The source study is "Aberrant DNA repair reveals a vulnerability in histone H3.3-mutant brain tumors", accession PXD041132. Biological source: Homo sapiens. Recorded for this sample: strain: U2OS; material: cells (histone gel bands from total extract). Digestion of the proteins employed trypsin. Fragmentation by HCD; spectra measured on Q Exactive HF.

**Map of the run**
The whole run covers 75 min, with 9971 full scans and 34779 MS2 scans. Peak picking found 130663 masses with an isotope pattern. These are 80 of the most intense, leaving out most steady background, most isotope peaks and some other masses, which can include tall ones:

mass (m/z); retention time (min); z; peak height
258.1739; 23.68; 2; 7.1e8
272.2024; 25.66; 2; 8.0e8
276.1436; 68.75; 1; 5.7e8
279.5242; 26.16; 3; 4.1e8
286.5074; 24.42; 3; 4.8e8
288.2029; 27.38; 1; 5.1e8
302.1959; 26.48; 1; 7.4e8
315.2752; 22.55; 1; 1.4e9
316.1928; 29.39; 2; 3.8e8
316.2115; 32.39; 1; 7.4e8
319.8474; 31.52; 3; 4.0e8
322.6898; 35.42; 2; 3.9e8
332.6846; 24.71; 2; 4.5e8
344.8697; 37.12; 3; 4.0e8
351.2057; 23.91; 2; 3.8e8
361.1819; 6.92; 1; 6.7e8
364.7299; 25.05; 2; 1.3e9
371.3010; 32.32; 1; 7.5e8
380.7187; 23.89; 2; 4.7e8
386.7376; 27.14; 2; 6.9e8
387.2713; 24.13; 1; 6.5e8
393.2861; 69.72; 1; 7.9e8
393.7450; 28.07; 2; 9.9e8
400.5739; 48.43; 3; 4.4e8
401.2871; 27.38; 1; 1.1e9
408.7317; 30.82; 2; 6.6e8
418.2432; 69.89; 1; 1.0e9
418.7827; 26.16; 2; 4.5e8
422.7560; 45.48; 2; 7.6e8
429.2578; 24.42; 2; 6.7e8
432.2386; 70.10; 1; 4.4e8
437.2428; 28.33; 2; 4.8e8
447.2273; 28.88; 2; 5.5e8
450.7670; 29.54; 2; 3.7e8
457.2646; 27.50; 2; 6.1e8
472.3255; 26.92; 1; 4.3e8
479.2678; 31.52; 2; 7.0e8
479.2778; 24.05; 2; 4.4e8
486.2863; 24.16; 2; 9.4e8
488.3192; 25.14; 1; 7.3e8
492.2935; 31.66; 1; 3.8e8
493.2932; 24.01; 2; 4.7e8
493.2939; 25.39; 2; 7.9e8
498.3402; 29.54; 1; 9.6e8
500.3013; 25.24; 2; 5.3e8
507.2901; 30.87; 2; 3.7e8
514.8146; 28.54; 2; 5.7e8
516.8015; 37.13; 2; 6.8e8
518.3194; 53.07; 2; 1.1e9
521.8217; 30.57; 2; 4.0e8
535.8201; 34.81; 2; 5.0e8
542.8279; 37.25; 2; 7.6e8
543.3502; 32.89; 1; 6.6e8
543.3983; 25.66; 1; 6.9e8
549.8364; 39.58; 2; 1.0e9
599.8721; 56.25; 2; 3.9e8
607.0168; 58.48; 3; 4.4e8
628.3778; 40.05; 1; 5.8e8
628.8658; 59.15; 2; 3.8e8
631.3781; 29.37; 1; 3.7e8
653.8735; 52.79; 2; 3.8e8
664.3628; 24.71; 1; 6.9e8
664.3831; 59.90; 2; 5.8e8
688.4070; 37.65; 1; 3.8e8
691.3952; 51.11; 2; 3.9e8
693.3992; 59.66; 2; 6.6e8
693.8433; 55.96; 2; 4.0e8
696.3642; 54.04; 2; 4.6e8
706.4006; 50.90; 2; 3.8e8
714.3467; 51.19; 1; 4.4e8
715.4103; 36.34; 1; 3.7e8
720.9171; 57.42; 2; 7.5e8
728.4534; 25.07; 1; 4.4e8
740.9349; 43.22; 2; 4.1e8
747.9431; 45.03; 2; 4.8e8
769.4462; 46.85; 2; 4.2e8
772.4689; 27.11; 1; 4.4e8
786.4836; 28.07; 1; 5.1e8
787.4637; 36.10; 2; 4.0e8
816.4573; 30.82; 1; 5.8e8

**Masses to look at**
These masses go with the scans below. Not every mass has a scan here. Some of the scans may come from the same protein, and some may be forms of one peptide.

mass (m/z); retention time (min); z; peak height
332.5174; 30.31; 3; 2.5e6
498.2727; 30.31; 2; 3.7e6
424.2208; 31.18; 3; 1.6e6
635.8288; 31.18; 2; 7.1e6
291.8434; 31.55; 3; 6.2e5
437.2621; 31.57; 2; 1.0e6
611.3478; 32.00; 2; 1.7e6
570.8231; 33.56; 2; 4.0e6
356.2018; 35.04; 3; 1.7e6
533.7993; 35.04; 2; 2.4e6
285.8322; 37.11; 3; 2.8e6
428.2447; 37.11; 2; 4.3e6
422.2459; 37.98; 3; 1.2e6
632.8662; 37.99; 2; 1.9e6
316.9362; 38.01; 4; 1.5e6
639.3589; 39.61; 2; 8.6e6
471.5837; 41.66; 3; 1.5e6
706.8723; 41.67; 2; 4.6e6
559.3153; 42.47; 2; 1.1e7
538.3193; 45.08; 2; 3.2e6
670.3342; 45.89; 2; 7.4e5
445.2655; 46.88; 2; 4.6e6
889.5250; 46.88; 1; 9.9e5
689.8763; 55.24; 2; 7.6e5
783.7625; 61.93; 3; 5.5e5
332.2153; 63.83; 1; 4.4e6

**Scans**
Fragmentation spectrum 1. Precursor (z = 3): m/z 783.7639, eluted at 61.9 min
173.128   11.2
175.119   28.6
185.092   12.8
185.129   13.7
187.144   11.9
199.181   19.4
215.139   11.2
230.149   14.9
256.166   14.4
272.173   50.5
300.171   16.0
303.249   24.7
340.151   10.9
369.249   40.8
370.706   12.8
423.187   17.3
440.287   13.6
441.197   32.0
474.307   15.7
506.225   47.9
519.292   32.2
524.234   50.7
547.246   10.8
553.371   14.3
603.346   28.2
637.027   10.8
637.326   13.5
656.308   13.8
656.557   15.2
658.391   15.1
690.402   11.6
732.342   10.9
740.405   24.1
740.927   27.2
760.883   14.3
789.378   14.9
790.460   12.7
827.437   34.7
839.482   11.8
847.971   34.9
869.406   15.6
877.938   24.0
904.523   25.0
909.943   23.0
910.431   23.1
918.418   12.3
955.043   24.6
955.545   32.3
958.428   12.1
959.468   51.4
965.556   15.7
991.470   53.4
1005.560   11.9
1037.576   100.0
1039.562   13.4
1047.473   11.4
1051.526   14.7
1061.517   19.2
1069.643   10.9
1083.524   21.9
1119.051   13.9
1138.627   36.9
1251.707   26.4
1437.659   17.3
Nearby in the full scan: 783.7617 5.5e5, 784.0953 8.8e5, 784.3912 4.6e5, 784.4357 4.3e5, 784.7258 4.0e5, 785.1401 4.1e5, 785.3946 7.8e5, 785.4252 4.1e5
Proposed peptides:
- [-17.0265]-QDLTTLDVTKLTPLSHEVISR 0.99
From: Eukaryotic translation initiation factor 2 subunit 3 (EIF2S3, P41091) (or a close relative)
Annotation:
  175.12 y1
  187.14 internal LT-CO
  215.14 internal LT
  230.15 internal TK
  340.15 b3
  370.71 y6^2
  423.19 b4-H2O
  440.29 internal KLTP
  441.20 b4
  474.31 y4
  519.29 y9^2
  524.23 b5-H2O
  603.35 y5
  637.33 b6-H2O
  690.40 y12^2
  740.41 y6
  740.93 y13^2
  790.46 y14^2
  827.44 y7
  847.97 y15^2
  904.52 y16^2
  955.04 y17^2
  955.55 y17^2 iso1
  1005.56 y18^2
  1037.58 y9
  1138.63 y10
  1251.71 y11

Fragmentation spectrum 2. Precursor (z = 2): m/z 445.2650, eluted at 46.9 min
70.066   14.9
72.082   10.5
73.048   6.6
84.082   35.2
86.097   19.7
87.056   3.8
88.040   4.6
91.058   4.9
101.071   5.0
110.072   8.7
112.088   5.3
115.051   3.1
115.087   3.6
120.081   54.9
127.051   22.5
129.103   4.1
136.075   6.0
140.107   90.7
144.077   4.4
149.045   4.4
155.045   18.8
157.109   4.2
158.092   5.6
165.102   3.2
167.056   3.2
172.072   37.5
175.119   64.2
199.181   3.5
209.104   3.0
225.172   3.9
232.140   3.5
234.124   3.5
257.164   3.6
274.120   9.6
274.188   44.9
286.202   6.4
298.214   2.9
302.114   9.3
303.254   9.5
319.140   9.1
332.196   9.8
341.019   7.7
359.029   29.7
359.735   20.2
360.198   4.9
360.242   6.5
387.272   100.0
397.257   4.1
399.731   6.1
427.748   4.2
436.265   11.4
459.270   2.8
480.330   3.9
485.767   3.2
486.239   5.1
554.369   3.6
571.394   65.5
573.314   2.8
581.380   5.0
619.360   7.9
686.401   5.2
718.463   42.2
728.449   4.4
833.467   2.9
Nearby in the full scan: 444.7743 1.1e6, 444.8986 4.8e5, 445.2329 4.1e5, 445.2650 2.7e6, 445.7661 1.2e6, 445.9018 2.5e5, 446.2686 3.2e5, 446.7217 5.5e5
Proposed peptides:
- GNFK[+56.0262]LVR 0.90
From: Eukaryotic translation initiation factor 2 subunit 3 (EIF2S3, P41091)
Annotation:
  72.08 immonium V
  86.10 immonium L/I
  87.06 immonium N
  112.09 immonium R-NH3
  120.08 immonium F
  144.08 a2
  155.05 b2-NH3
  157.11 y1-H2O
  158.09 y1-NH3
  172.07 b2
  175.12 y1
  257.16 y2-NH3
  274.19 y2
  286.20 y4^2
  298.21 internal K[+56.0262]L
  302.11 b3-NH3
  319.14 b3
  332.20 internal FK[+56.0262]
  359.74 y5^2
  387.27 y3
  436.27 prec-H2O^2
  486.24 b4-NH3
  554.37 y4-NH3
  571.39 y4
  718.46 y5

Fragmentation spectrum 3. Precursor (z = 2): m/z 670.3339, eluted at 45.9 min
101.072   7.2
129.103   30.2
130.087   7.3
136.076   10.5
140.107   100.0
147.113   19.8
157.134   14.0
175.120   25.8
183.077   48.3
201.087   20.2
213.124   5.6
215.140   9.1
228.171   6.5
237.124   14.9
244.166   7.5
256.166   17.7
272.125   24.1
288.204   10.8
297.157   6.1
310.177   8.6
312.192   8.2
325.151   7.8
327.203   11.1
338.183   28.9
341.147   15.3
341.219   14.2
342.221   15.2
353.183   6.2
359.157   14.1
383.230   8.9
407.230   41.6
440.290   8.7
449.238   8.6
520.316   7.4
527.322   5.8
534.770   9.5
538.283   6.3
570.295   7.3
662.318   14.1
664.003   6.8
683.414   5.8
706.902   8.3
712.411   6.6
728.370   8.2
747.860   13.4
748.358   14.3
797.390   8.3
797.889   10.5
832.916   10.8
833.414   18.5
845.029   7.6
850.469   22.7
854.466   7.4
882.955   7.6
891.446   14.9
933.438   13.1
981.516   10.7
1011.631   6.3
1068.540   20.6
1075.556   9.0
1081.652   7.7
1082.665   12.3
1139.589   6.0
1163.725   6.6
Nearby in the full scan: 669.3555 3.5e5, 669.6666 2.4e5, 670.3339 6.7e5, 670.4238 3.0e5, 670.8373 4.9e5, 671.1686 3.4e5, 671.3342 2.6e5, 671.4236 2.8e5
Proposed peptides:
- TYK[+56.0262]YFKDYR 0.40
From: Mitochondrial import inner membrane translocase subunit TIM50 (TIMM50, Q3ZCQ8), if the peptide is right
Annotation:
  136.08 immonium Y
  175.12 y1
  237.12 a2
  338.18 y2
  449.24 b3
  538.28 y7^2
  728.37 y5
  891.45 y6
  1075.56 y7

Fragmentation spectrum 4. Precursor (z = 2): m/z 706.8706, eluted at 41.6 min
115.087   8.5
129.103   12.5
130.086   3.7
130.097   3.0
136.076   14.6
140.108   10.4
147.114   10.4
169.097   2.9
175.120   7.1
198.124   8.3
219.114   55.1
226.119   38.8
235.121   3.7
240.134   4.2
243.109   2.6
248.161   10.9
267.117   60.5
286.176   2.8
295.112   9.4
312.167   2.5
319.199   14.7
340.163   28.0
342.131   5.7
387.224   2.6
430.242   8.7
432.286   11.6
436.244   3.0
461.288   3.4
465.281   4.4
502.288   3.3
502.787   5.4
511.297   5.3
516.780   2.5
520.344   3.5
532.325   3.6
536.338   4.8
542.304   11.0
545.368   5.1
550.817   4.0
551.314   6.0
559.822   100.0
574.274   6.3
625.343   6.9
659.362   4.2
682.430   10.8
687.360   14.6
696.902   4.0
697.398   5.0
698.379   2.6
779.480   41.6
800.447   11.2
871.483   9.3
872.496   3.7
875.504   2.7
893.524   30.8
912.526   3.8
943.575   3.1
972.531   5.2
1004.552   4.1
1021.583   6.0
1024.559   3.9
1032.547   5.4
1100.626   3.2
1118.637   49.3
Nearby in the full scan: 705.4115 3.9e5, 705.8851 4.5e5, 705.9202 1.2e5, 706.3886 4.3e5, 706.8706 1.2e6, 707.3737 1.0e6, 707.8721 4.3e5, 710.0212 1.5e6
Proposed peptides:
- YMPQNPHIIATK 0.99
From: Histone-binding protein RBBP7 (RBBP7, Q16576)
Annotation:
  129.10 y1-H2O
  130.09 y1-NH3
  136.08 immonium Y
  147.11 y1
  198.12 internal PQ-CO
  226.12 internal PQ
  235.12 internal PH
  243.11 internal QN
  248.16 y2
  267.12 a2
  286.18 internal IAT
  295.11 b2
  319.20 y3
  340.16 internal PQN
  432.29 y4
  461.29 internal PHII
  502.29 y9-H2O^2
  502.79 y9-NH3^2
  511.30 y9^2
  532.33 internal PHIIA
  545.37 y5
  550.82 y10-H2O^2
  551.31 y10-NH3^2
  559.82 y10^2
  574.27 internal PQNPH
  625.34 y11^2
  682.43 y6
  687.36 internal PQNPHI
  779.48 y7
  893.52 y8
  1004.55 y9-NH3
  1021.58 y9
  1100.63 y10-H2O
  1118.64 y10

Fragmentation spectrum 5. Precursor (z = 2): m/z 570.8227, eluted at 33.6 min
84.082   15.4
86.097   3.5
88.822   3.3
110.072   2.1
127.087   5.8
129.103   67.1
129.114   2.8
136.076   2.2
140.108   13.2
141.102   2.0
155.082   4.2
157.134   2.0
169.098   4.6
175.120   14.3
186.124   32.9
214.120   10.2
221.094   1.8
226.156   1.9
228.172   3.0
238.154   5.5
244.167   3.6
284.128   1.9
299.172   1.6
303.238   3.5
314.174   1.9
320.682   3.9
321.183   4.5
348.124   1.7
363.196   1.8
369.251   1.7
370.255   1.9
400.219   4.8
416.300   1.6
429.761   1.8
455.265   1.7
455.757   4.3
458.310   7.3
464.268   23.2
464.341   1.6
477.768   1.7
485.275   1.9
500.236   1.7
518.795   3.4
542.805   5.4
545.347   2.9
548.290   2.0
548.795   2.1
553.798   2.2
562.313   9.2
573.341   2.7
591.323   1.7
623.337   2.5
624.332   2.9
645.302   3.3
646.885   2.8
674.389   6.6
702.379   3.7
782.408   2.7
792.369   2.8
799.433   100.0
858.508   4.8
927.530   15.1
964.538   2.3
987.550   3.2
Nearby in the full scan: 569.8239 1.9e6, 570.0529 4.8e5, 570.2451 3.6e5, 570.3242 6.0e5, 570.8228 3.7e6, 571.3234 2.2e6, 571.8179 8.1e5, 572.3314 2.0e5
Proposed peptides:
- NVKPEDVK[+56.0262]R 0.75
From: Mitochondrial-processing peptidase subunit alpha (PMPCA, Q10713), if the peptide is right
Annotation:
  84.08 immonium K-NH3
  129.11 immonium R
  175.12 y1
  186.12 a2
  214.12 b2
  226.16 internal KP
  228.17 internal VK
  400.22 y6^2
  455.27 y7-H2O^2
  455.76 y7-NH3^2
  458.31 y3
  464.27 y7^2
  562.31 prec-NH3^2
  573.34 y4
  702.38 y5
  782.41 b7
  799.43 y6
  927.53 y7

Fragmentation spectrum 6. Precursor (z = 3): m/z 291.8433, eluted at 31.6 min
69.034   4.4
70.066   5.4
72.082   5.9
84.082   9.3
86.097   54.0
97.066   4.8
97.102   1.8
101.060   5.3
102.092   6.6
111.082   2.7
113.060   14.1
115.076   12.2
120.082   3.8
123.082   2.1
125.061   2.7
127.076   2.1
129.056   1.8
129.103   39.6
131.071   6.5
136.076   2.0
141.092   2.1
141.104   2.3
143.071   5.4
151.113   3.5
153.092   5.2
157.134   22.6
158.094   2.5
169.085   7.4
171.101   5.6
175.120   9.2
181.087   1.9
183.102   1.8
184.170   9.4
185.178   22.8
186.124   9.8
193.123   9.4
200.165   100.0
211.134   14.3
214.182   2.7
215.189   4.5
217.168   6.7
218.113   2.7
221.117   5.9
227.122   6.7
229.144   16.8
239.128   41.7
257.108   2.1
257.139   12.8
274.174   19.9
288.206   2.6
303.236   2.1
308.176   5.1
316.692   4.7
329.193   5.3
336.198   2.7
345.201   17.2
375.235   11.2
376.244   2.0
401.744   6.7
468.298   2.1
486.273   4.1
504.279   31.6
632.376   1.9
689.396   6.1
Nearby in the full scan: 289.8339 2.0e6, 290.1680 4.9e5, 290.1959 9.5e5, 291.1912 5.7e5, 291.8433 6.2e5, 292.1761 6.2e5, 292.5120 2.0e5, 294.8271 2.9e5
Proposed peptides:
- ALGKESLR 0.99
From: Galactokinase (GALK1, P51570)
Annotation:
  84.08 immonium K-NH3
  86.10 immonium L/I
  157.13 a2
  158.09 y1-NH3
  175.12 y1
  288.21 y2
  308.18 y5-NH3^2
  316.69 y5^2
  336.20 y6-H2O^2
  345.20 y6^2
  375.24 y3
  401.74 y7^2
  486.27 y4-H2O
  504.28 y4
  632.38 y5
  689.40 y6

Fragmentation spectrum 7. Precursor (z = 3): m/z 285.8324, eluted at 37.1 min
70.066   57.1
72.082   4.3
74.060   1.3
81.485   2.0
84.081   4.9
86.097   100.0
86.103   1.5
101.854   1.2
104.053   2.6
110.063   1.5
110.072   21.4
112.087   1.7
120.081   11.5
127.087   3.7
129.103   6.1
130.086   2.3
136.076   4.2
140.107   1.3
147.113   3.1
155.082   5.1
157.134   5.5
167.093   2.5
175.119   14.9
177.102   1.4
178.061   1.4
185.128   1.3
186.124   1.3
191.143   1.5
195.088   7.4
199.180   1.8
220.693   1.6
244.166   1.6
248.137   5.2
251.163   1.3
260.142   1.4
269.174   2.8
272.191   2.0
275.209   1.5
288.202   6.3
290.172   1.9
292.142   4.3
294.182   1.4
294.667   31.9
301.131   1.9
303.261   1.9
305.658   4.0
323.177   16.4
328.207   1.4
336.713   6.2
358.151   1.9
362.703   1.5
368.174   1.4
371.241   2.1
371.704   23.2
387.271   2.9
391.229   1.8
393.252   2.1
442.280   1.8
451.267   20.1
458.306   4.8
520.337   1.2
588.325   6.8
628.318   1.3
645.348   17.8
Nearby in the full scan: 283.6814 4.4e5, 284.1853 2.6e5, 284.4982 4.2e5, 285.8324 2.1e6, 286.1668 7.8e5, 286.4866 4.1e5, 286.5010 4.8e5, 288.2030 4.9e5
Proposed peptides:
- LPGHYLR 0.99
From: Large ribosomal subunit protein bL28m (MRPL28, Q13084)
Annotation:
  70.07 immonium P
  86.10 immonium L/I
  110.07 immonium H
  112.09 immonium R-NH3
  127.09 internal PG-CO
  136.08 immonium Y
  155.08 internal PG
  167.09 internal GH-CO
  175.12 y1
  195.09 internal GH
  248.14 y6^3
  288.20 y2
  292.14 internal PGH
  294.67 y4^2
  301.13 internal HY
  323.18 y5^2
  358.15 internal GHY
  371.70 y6^2
  451.27 y3
  588.33 y4
  628.32 y5-NH3
  645.35 y5

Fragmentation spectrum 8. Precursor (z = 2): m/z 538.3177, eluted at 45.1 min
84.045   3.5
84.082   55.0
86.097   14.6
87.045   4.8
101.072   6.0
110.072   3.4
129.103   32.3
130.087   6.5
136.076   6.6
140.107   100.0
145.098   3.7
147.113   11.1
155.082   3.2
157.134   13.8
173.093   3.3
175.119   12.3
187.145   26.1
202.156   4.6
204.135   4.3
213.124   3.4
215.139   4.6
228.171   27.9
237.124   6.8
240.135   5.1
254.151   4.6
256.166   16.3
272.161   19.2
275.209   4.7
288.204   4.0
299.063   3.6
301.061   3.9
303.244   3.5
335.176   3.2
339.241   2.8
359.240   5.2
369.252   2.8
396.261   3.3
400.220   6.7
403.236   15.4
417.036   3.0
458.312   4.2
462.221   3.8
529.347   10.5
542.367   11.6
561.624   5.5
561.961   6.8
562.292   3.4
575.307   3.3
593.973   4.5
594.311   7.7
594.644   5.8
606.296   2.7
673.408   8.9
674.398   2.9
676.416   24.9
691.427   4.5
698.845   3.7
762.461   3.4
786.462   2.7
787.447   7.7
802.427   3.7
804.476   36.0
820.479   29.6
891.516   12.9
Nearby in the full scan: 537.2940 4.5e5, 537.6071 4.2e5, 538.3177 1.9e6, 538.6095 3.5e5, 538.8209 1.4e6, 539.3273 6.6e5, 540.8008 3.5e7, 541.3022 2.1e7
Proposed peptides:
- SK[+56.0262]QFAVK[+56.0262]R 0.90
From: Sorting nexin-1 (SNX1, Q13596)
Annotation:
  84.05 immonium Q-NH3
  101.07 immonium Q
  175.12 y1
  254.15 b2-H2O
  272.16 b2
  359.24 y2
  400.22 b3
  458.31 y3
  529.35 y4
  676.42 y5
  787.45 y6-NH3
  804.48 y6

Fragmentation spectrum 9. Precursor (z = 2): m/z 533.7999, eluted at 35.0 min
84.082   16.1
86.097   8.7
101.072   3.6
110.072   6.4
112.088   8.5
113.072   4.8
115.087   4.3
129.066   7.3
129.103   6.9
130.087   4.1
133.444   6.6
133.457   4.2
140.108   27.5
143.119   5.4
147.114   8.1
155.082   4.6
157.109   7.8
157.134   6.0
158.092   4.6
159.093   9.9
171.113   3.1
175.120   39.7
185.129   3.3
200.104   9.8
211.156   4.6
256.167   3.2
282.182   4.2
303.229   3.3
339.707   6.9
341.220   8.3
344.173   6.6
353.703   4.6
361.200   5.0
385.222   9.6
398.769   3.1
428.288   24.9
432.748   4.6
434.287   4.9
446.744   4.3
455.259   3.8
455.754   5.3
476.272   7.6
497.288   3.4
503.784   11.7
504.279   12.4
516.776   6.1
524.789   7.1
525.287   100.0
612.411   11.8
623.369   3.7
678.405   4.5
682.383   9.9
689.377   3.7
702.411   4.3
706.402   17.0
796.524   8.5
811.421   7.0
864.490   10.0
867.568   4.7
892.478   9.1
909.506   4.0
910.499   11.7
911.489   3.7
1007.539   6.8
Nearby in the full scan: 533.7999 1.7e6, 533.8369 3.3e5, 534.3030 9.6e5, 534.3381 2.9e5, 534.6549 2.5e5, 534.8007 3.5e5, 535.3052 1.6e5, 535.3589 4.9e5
Proposed peptides:
- RVEK[+56.0262]HWR 0.85
From: Eukaryotic translation initiation factor 2 subunit 3 (EIF2S3, P41091) (or a close relative)
Annotation:
  110.07 immonium H
  112.09 immonium R-NH3
  157.11 y1-H2O
  158.09 y1-NH3
  159.09 immonium W
  175.12 y1
  344.17 y2-NH3
  353.70 b5^2
  361.20 y2
  385.22 b3
  446.74 b6^2
  455.75 y6^2
  524.79 prec-H2O^2
  525.29 prec-NH3^2
  678.41 a5
  682.38 y4
  689.38 b5-NH3
  706.40 b5
  811.42 y5
  864.49 a6
  892.48 b6
  910.50 y6

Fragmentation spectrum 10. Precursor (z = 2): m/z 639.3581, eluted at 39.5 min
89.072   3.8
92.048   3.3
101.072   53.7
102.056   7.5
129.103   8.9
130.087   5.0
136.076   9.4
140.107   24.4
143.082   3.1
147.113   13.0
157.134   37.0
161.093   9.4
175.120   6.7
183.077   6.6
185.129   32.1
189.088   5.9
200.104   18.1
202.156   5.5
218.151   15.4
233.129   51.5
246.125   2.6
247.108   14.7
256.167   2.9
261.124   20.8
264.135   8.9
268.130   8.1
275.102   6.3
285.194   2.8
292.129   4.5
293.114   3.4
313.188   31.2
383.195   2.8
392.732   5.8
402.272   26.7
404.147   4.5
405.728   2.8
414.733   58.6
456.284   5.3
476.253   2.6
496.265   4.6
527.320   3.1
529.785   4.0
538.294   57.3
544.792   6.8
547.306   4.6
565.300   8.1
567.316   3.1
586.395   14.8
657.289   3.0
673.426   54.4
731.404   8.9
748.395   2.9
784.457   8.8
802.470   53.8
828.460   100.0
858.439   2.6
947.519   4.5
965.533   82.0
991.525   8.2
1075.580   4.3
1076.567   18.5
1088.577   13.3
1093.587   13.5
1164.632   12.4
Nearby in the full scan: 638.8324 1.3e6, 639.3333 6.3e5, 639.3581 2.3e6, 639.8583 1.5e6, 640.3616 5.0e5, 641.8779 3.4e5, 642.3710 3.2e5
Proposed peptides:
- LAQYESK[+56.0262]K[+56.0262]AK 0.90
From: Elongation factor 1-beta (EEF1B2, P24534)
Annotation:
  101.07 immonium Q
  102.06 immonium E
  129.10 y1-H2O
  130.09 y1-NH3
  136.08 immonium Y
  147.11 y1
  157.13 a2
  185.13 b2
  200.10 internal AQ
  218.15 y2
  256.17 internal K[+56.0262]A
  264.14 internal QY-CO
  275.10 internal YE-H2O
  285.19 a3
  292.13 internal QY
  293.11 internal YE
  313.19 b3
  392.73 y6-H2O^2
  402.27 y3
  456.28 internal SK[+56.0262]K[+56.0262]
  476.25 b4
  527.32 internal SK[+56.0262]K[+56.0262]A
  538.29 y8-H2O^2
  586.40 y4
  673.43 y5
  784.46 y6-H2O
  802.47 y6
  858.44 b7-H2O
  947.52 y7-H2O
  965.53 y7
  1075.58 y8-H2O
  1076.57 y8-NH3
  1093.59 y8
  1164.63 y9

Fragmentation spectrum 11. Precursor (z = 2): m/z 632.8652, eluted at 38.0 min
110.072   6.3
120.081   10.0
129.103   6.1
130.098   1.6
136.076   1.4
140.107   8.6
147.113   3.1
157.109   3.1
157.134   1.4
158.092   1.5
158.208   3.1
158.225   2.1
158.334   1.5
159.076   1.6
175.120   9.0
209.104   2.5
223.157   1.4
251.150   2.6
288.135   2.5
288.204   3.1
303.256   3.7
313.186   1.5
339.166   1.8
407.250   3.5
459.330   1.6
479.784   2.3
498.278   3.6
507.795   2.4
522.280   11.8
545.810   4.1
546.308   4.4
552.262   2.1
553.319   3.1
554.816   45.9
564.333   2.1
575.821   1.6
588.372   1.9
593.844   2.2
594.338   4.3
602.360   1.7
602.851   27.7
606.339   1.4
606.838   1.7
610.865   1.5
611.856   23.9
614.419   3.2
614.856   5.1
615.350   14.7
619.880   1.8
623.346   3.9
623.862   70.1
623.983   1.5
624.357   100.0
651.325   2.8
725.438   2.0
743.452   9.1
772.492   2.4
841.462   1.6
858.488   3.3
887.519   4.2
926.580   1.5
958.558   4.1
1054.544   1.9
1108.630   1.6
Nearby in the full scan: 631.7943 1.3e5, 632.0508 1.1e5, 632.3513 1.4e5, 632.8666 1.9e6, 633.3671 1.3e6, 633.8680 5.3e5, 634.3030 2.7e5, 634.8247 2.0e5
Proposed peptides:
- HLRDEGLRLR 0.99
From: Vesicle-associated membrane protein-associated protein A (VAPA, Q9P0L0)
Annotation:
  110.07 immonium H
  157.11 y1-H2O
  158.09 y1-NH3
  175.12 y1
  223.16 a2
  251.15 b2
  288.20 y2
  407.25 b3
  507.80 y8^2
  522.28 b4
  545.81 b9^2
  546.31 b9^2 iso1
  564.33 y9^2
  614.42 y5
  623.86 prec-H2O^2
  624.36 prec-NH3^2
  651.33 b5
  725.44 y6-H2O
  743.45 y6
  841.46 y7-NH3
  858.49 y7

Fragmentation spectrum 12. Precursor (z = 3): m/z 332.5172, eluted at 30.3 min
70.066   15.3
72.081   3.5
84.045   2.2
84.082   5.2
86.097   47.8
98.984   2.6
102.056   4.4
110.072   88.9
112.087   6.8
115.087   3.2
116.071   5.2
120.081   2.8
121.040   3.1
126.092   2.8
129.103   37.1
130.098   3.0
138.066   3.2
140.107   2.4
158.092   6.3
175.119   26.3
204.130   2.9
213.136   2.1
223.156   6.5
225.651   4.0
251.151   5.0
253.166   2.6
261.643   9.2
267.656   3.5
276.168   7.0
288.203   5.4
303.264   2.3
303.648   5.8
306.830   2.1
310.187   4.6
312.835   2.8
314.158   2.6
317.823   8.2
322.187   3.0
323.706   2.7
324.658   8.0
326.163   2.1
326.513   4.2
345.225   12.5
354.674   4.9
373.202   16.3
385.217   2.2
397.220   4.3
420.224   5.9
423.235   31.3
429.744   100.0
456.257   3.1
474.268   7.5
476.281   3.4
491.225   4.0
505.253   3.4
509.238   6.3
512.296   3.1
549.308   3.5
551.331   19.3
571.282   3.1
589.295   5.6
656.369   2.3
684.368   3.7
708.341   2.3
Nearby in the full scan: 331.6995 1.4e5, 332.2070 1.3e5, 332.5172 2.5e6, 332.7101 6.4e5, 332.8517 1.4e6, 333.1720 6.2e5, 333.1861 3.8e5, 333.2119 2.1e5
Compared with scan 11, this peptide measures about 269.19 Da lighter. Recurring here: scan 11's b2, y1 and y2. Shifted by that mass, divided by the ion's charge: scan 11's y5 to 345.23 (y3 here), y6 to 474.27 (y4 here), y7 to 589.30 (y5 here), y8^2 to 373.20 (y6^2 here), y9^2 to 429.74 (y7^2 here).
Proposed peptides:
- HLRDEGLR 0.99
From: Vesicle-associated membrane protein-associated protein A (VAPA, Q9P0L0)
Annotation:
  84.05 immonium E-H2O
  86.10 immonium L/I
  102.06 immonium E
  110.07 immonium H
  112.09 immonium R-NH3
  158.09 y1-NH3
  175.12 y1
  204.13 b3^2
  223.16 a2
  251.15 b2
  261.64 b4^2
  288.20 y2
  326.16 b5^2
  326.51 prec-H2O^3
  345.23 y3
  354.67 b6^2
  373.20 y6^2
  385.22 internal LRD
  429.74 y7^2
  456.26 y4-H2O
  474.27 y4
  505.25 b4-NH3
  571.28 y5-H2O
  589.30 y5
  708.34 b6

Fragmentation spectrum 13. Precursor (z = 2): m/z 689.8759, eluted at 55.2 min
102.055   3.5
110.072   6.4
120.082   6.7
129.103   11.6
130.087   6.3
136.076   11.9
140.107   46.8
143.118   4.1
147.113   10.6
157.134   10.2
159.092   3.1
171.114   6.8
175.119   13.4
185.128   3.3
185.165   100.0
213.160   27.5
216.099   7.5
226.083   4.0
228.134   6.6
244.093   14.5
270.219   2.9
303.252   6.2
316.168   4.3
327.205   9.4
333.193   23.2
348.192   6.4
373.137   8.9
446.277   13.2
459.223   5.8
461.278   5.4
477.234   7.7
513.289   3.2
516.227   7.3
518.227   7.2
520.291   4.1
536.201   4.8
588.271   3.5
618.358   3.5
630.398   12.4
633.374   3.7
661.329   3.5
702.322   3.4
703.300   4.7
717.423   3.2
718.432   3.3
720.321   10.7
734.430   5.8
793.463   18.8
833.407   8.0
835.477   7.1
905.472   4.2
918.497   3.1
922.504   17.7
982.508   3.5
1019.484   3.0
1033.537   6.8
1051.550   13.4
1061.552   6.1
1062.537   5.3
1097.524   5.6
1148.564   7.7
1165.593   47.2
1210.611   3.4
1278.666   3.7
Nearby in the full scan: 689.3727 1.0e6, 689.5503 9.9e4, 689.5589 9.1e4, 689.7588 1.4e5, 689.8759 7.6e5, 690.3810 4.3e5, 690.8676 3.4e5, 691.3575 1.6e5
Proposed peptides:
- VINEEYK[+56.0262]IWK as its M+1 isotope 0.90
From: Histone-binding protein RBBP7 (RBBP7, Q16576) (or a close relative)
Annotation:
  102.06 immonium E
  129.10 y1-H2O
  130.09 y1-NH3
  136.08 immonium Y
  147.11 y1
  159.09 immonium W
  185.17 a2
  213.16 b2
  216.10 internal NE-CO
  226.08 internal NE-H2O
  228.13 internal IN
  244.09 internal NE
  316.17 y2-NH3
  327.21 b3
  333.19 y2
  348.19 internal YK[+56.0262]
  373.14 internal NEE
  446.28 y3
  459.22 internal EYK[+56.0262]-H2O
  461.28 internal YK[+56.0262]I
  477.23 internal EYK[+56.0262]
  536.20 internal NEEY
  630.40 y4
  793.46 y5
  905.47 y6-NH3
  922.50 y6
  1033.54 y7-H2O
  1051.55 y7
  1148.56 y8-NH3
  1165.59 y8
  1278.67 y9

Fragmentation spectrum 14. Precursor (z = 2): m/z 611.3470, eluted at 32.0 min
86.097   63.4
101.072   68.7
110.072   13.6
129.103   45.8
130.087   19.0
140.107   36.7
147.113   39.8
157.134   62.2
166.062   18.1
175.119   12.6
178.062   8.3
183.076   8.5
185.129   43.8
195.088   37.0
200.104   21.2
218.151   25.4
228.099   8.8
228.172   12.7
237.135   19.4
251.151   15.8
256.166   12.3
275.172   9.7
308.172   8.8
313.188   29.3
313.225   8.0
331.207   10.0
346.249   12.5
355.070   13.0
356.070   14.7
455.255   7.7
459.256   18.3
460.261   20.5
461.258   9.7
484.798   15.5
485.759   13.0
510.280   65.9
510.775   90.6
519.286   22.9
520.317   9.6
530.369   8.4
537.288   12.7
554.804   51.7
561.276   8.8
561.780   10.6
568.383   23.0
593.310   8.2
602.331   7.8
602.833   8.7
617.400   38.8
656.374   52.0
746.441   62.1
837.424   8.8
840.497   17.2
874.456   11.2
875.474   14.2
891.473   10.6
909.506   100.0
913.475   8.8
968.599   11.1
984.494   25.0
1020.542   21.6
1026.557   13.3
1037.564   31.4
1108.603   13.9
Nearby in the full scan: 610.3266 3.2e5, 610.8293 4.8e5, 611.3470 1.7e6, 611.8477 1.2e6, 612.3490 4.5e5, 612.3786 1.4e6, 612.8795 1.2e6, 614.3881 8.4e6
Against scan 10, the neutral mass is about 56.02 Da lighter. Shared peaks include that scan's b2, b3, y1 and y2. Moved by the same mass: that scan's y3 to 346.25, y4 to 530.37, y5 to 617.40, y6 to 746.44, y7 to 909.51.
Proposed peptides:
- LAQYESK[+56.0262]KAK 0.85
From: Elongation factor 1-beta (EEF1B2, P24534)
Annotation:
  86.10 immonium L/I
  101.07 immonium Q
  129.10 y1-H2O
  130.09 y1-NH3
  147.11 y1
  157.13 a2
  185.13 b2
  200.10 internal AQ
  218.15 y2
  313.19 b3
  313.23 internal K[+56.0262]K
  346.25 y3
  455.26 y7^2
  510.28 y8-H2O^2
  510.78 y8-NH3^2
  519.29 y8^2
  530.37 y4
  554.80 y9^2
  602.83 prec-NH3^2
  617.40 y5
  746.44 y6
  909.51 y7
  1020.54 y8-NH3
  1037.56 y8
  1108.60 y9

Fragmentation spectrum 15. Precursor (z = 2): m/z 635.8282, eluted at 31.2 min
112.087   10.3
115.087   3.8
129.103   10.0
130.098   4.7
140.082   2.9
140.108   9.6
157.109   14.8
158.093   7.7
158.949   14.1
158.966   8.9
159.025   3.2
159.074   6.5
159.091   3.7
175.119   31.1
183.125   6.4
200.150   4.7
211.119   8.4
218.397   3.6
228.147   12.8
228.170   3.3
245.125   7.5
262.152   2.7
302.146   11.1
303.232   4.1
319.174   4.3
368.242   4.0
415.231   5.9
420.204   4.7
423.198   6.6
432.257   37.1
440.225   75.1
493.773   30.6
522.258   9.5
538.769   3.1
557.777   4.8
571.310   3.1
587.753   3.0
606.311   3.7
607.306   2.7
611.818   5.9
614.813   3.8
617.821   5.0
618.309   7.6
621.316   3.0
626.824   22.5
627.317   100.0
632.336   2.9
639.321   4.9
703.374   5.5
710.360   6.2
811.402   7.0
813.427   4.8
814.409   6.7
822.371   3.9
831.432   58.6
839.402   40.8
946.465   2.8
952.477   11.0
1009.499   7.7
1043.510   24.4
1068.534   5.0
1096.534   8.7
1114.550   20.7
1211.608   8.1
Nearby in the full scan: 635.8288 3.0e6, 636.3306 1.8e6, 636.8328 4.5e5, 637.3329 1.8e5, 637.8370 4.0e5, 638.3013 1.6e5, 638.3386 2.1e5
Proposed peptides:
- RAPDQAAEIGSR 0.99
From: Mitochondrial import inner membrane translocase subunit TIM50 (TIMM50, Q3ZCQ8)
Annotation:
  112.09 immonium R-NH3
  157.11 y1-H2O
  158.09 y1-NH3
  175.12 y1
  200.15 a2
  211.12 b2-NH3
  228.15 b2
  245.13 y2-NH3
  262.15 y2
  302.15 y3-NH3
  319.17 y3
  415.23 y4-NH3
  420.20 b8^2
  423.20 b4-NH3
  432.26 y4
  440.23 b4
  522.26 y10^2
  557.78 y11^2
  621.32 b6-H2O
  626.82 prec-H2O^2
  627.32 prec-NH3^2
  632.34 y6
  639.32 b6
  703.37 y7
  710.36 b7
  811.40 a8
  813.43 y8-H2O
  814.41 y8-NH3
  822.37 b8-NH3
  831.43 y8
  839.40 b8
  946.47 y9
  952.48 b9
  1009.50 b10
  1043.51 y10
  1096.53 b11
  1114.55 y11

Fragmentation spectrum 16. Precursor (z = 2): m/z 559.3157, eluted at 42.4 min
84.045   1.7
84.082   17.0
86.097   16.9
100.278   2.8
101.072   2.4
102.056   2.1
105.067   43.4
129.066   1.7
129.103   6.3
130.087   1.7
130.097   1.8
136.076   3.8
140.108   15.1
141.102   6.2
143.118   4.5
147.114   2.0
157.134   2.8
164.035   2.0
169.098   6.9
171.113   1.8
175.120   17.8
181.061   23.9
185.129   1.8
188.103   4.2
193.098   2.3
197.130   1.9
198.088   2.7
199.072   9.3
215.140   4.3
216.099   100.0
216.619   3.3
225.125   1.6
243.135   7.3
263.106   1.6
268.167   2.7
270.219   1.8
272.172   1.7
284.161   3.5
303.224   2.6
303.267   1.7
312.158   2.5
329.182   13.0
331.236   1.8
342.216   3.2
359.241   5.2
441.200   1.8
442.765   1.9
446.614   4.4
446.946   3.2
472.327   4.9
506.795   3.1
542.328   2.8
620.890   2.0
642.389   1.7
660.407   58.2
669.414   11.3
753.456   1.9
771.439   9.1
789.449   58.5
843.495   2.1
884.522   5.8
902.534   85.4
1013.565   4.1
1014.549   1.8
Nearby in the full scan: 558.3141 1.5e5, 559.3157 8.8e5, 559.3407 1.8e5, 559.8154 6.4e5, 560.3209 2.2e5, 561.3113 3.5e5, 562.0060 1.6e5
Proposed peptides:
- SQLETSLK[+56.0262]R 0.90
From: Aflatoxin B1 aldehyde reductase member 2 (AKR7A2, O43488) (or a close relative)
Annotation:
  84.05 immonium E-H2O
  86.10 immonium L/I
  101.07 immonium Q
  102.06 immonium E
  175.12 y1
  188.10 a2
  198.09 b2-H2O
  199.07 b2-NH3
  215.14 internal LE-CO
  216.10 b2
  225.13 internal LE-H2O
  243.14 internal LE
  312.16 b3-NH3
  329.18 b3
  342.22 y2-NH3
  359.24 y2
  441.20 b4-NH3
  442.77 y7-H2O^2
  472.33 y3
  506.80 y8-H2O^2
  542.33 y4-NH3
  642.39 y5-H2O
  660.41 y5
  771.44 y6-H2O
  789.45 y6
  884.52 y7-H2O
  902.53 y7
  1013.57 y8-NH3

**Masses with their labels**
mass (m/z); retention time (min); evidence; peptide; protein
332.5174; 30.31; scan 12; HLRDEGLR; VAPA
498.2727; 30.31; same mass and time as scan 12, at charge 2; HLRDEGLR; VAPA
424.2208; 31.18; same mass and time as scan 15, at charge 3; RAPDQAAEIGSR; TIMM50
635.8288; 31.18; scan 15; RAPDQAAEIGSR; TIMM50
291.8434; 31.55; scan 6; ALGKESLR; GALK1
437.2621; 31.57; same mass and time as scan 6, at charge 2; ALGKESLR; GALK1
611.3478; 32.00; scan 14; LAQYESK[+56.0262]KAK; EEF1B2
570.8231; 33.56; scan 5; NVKPEDVK[+56.0262]R (uncertain); PMPCA, if the peptide is right
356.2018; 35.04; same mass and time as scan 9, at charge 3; RVEK[+56.0262]HWR; EIF2S3 (or a close relative)
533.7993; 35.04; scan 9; RVEK[+56.0262]HWR; EIF2S3 (or a close relative)
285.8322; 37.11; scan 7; LPGHYLR; MRPL28
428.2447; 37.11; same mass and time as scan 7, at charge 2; LPGHYLR; MRPL28
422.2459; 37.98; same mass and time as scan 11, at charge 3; HLRDEGLRLR; VAPA
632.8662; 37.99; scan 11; HLRDEGLRLR; VAPA
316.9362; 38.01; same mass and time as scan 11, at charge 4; HLRDEGLRLR; VAPA
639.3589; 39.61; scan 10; LAQYESK[+56.0262]K[+56.0262]AK; EEF1B2
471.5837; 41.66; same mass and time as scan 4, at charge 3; YMPQNPHIIATK; RBBP7
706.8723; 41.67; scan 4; YMPQNPHIIATK; RBBP7
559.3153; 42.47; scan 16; SQLETSLK[+56.0262]R; AKR7A2 (or a close relative)
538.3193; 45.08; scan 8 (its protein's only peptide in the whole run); SK[+56.0262]QFAVK[+56.0262]R; SNX1 (rests on one peptide)
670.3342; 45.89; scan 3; TYK[+56.0262]YFKDYR (only a guess); TIMM50, if the peptide is right
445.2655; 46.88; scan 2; GNFK[+56.0262]LVR; EIF2S3
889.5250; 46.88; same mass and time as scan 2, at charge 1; GNFK[+56.0262]LVR; EIF2S3
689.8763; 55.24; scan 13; VINEEYK[+56.0262]IWK as its M+1 isotope; RBBP7 (or a close relative)
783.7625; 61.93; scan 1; [-17.0265]-QDLTTLDVTKLTPLSHEVISR; EIF2S3 (or a close relative)
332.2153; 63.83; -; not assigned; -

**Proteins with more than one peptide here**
- Scans 1, 2 and 9: 3 peptides of Eukaryotic translation initiation factor 2 subunit 3 (EIF2S3, P41091). These scans cover residues 18-38, 122-128 and 446-452 of its 472 residues. 2 of the peptides could also come from a close relative.
- Scans 4 and 13: 2 peptides of Histone-binding protein RBBP7 (RBBP7, Q16576). These scans cover residues 15-24 and 131-142 of its 425 residues. 1 of the peptides could also come from a close relative.
- Scans 11 and 12: 2 peptides of Vesicle-associated membrane protein-associated protein A (VAPA, Q9P0L0). These scans cover residues 195-204 of its 249 residues.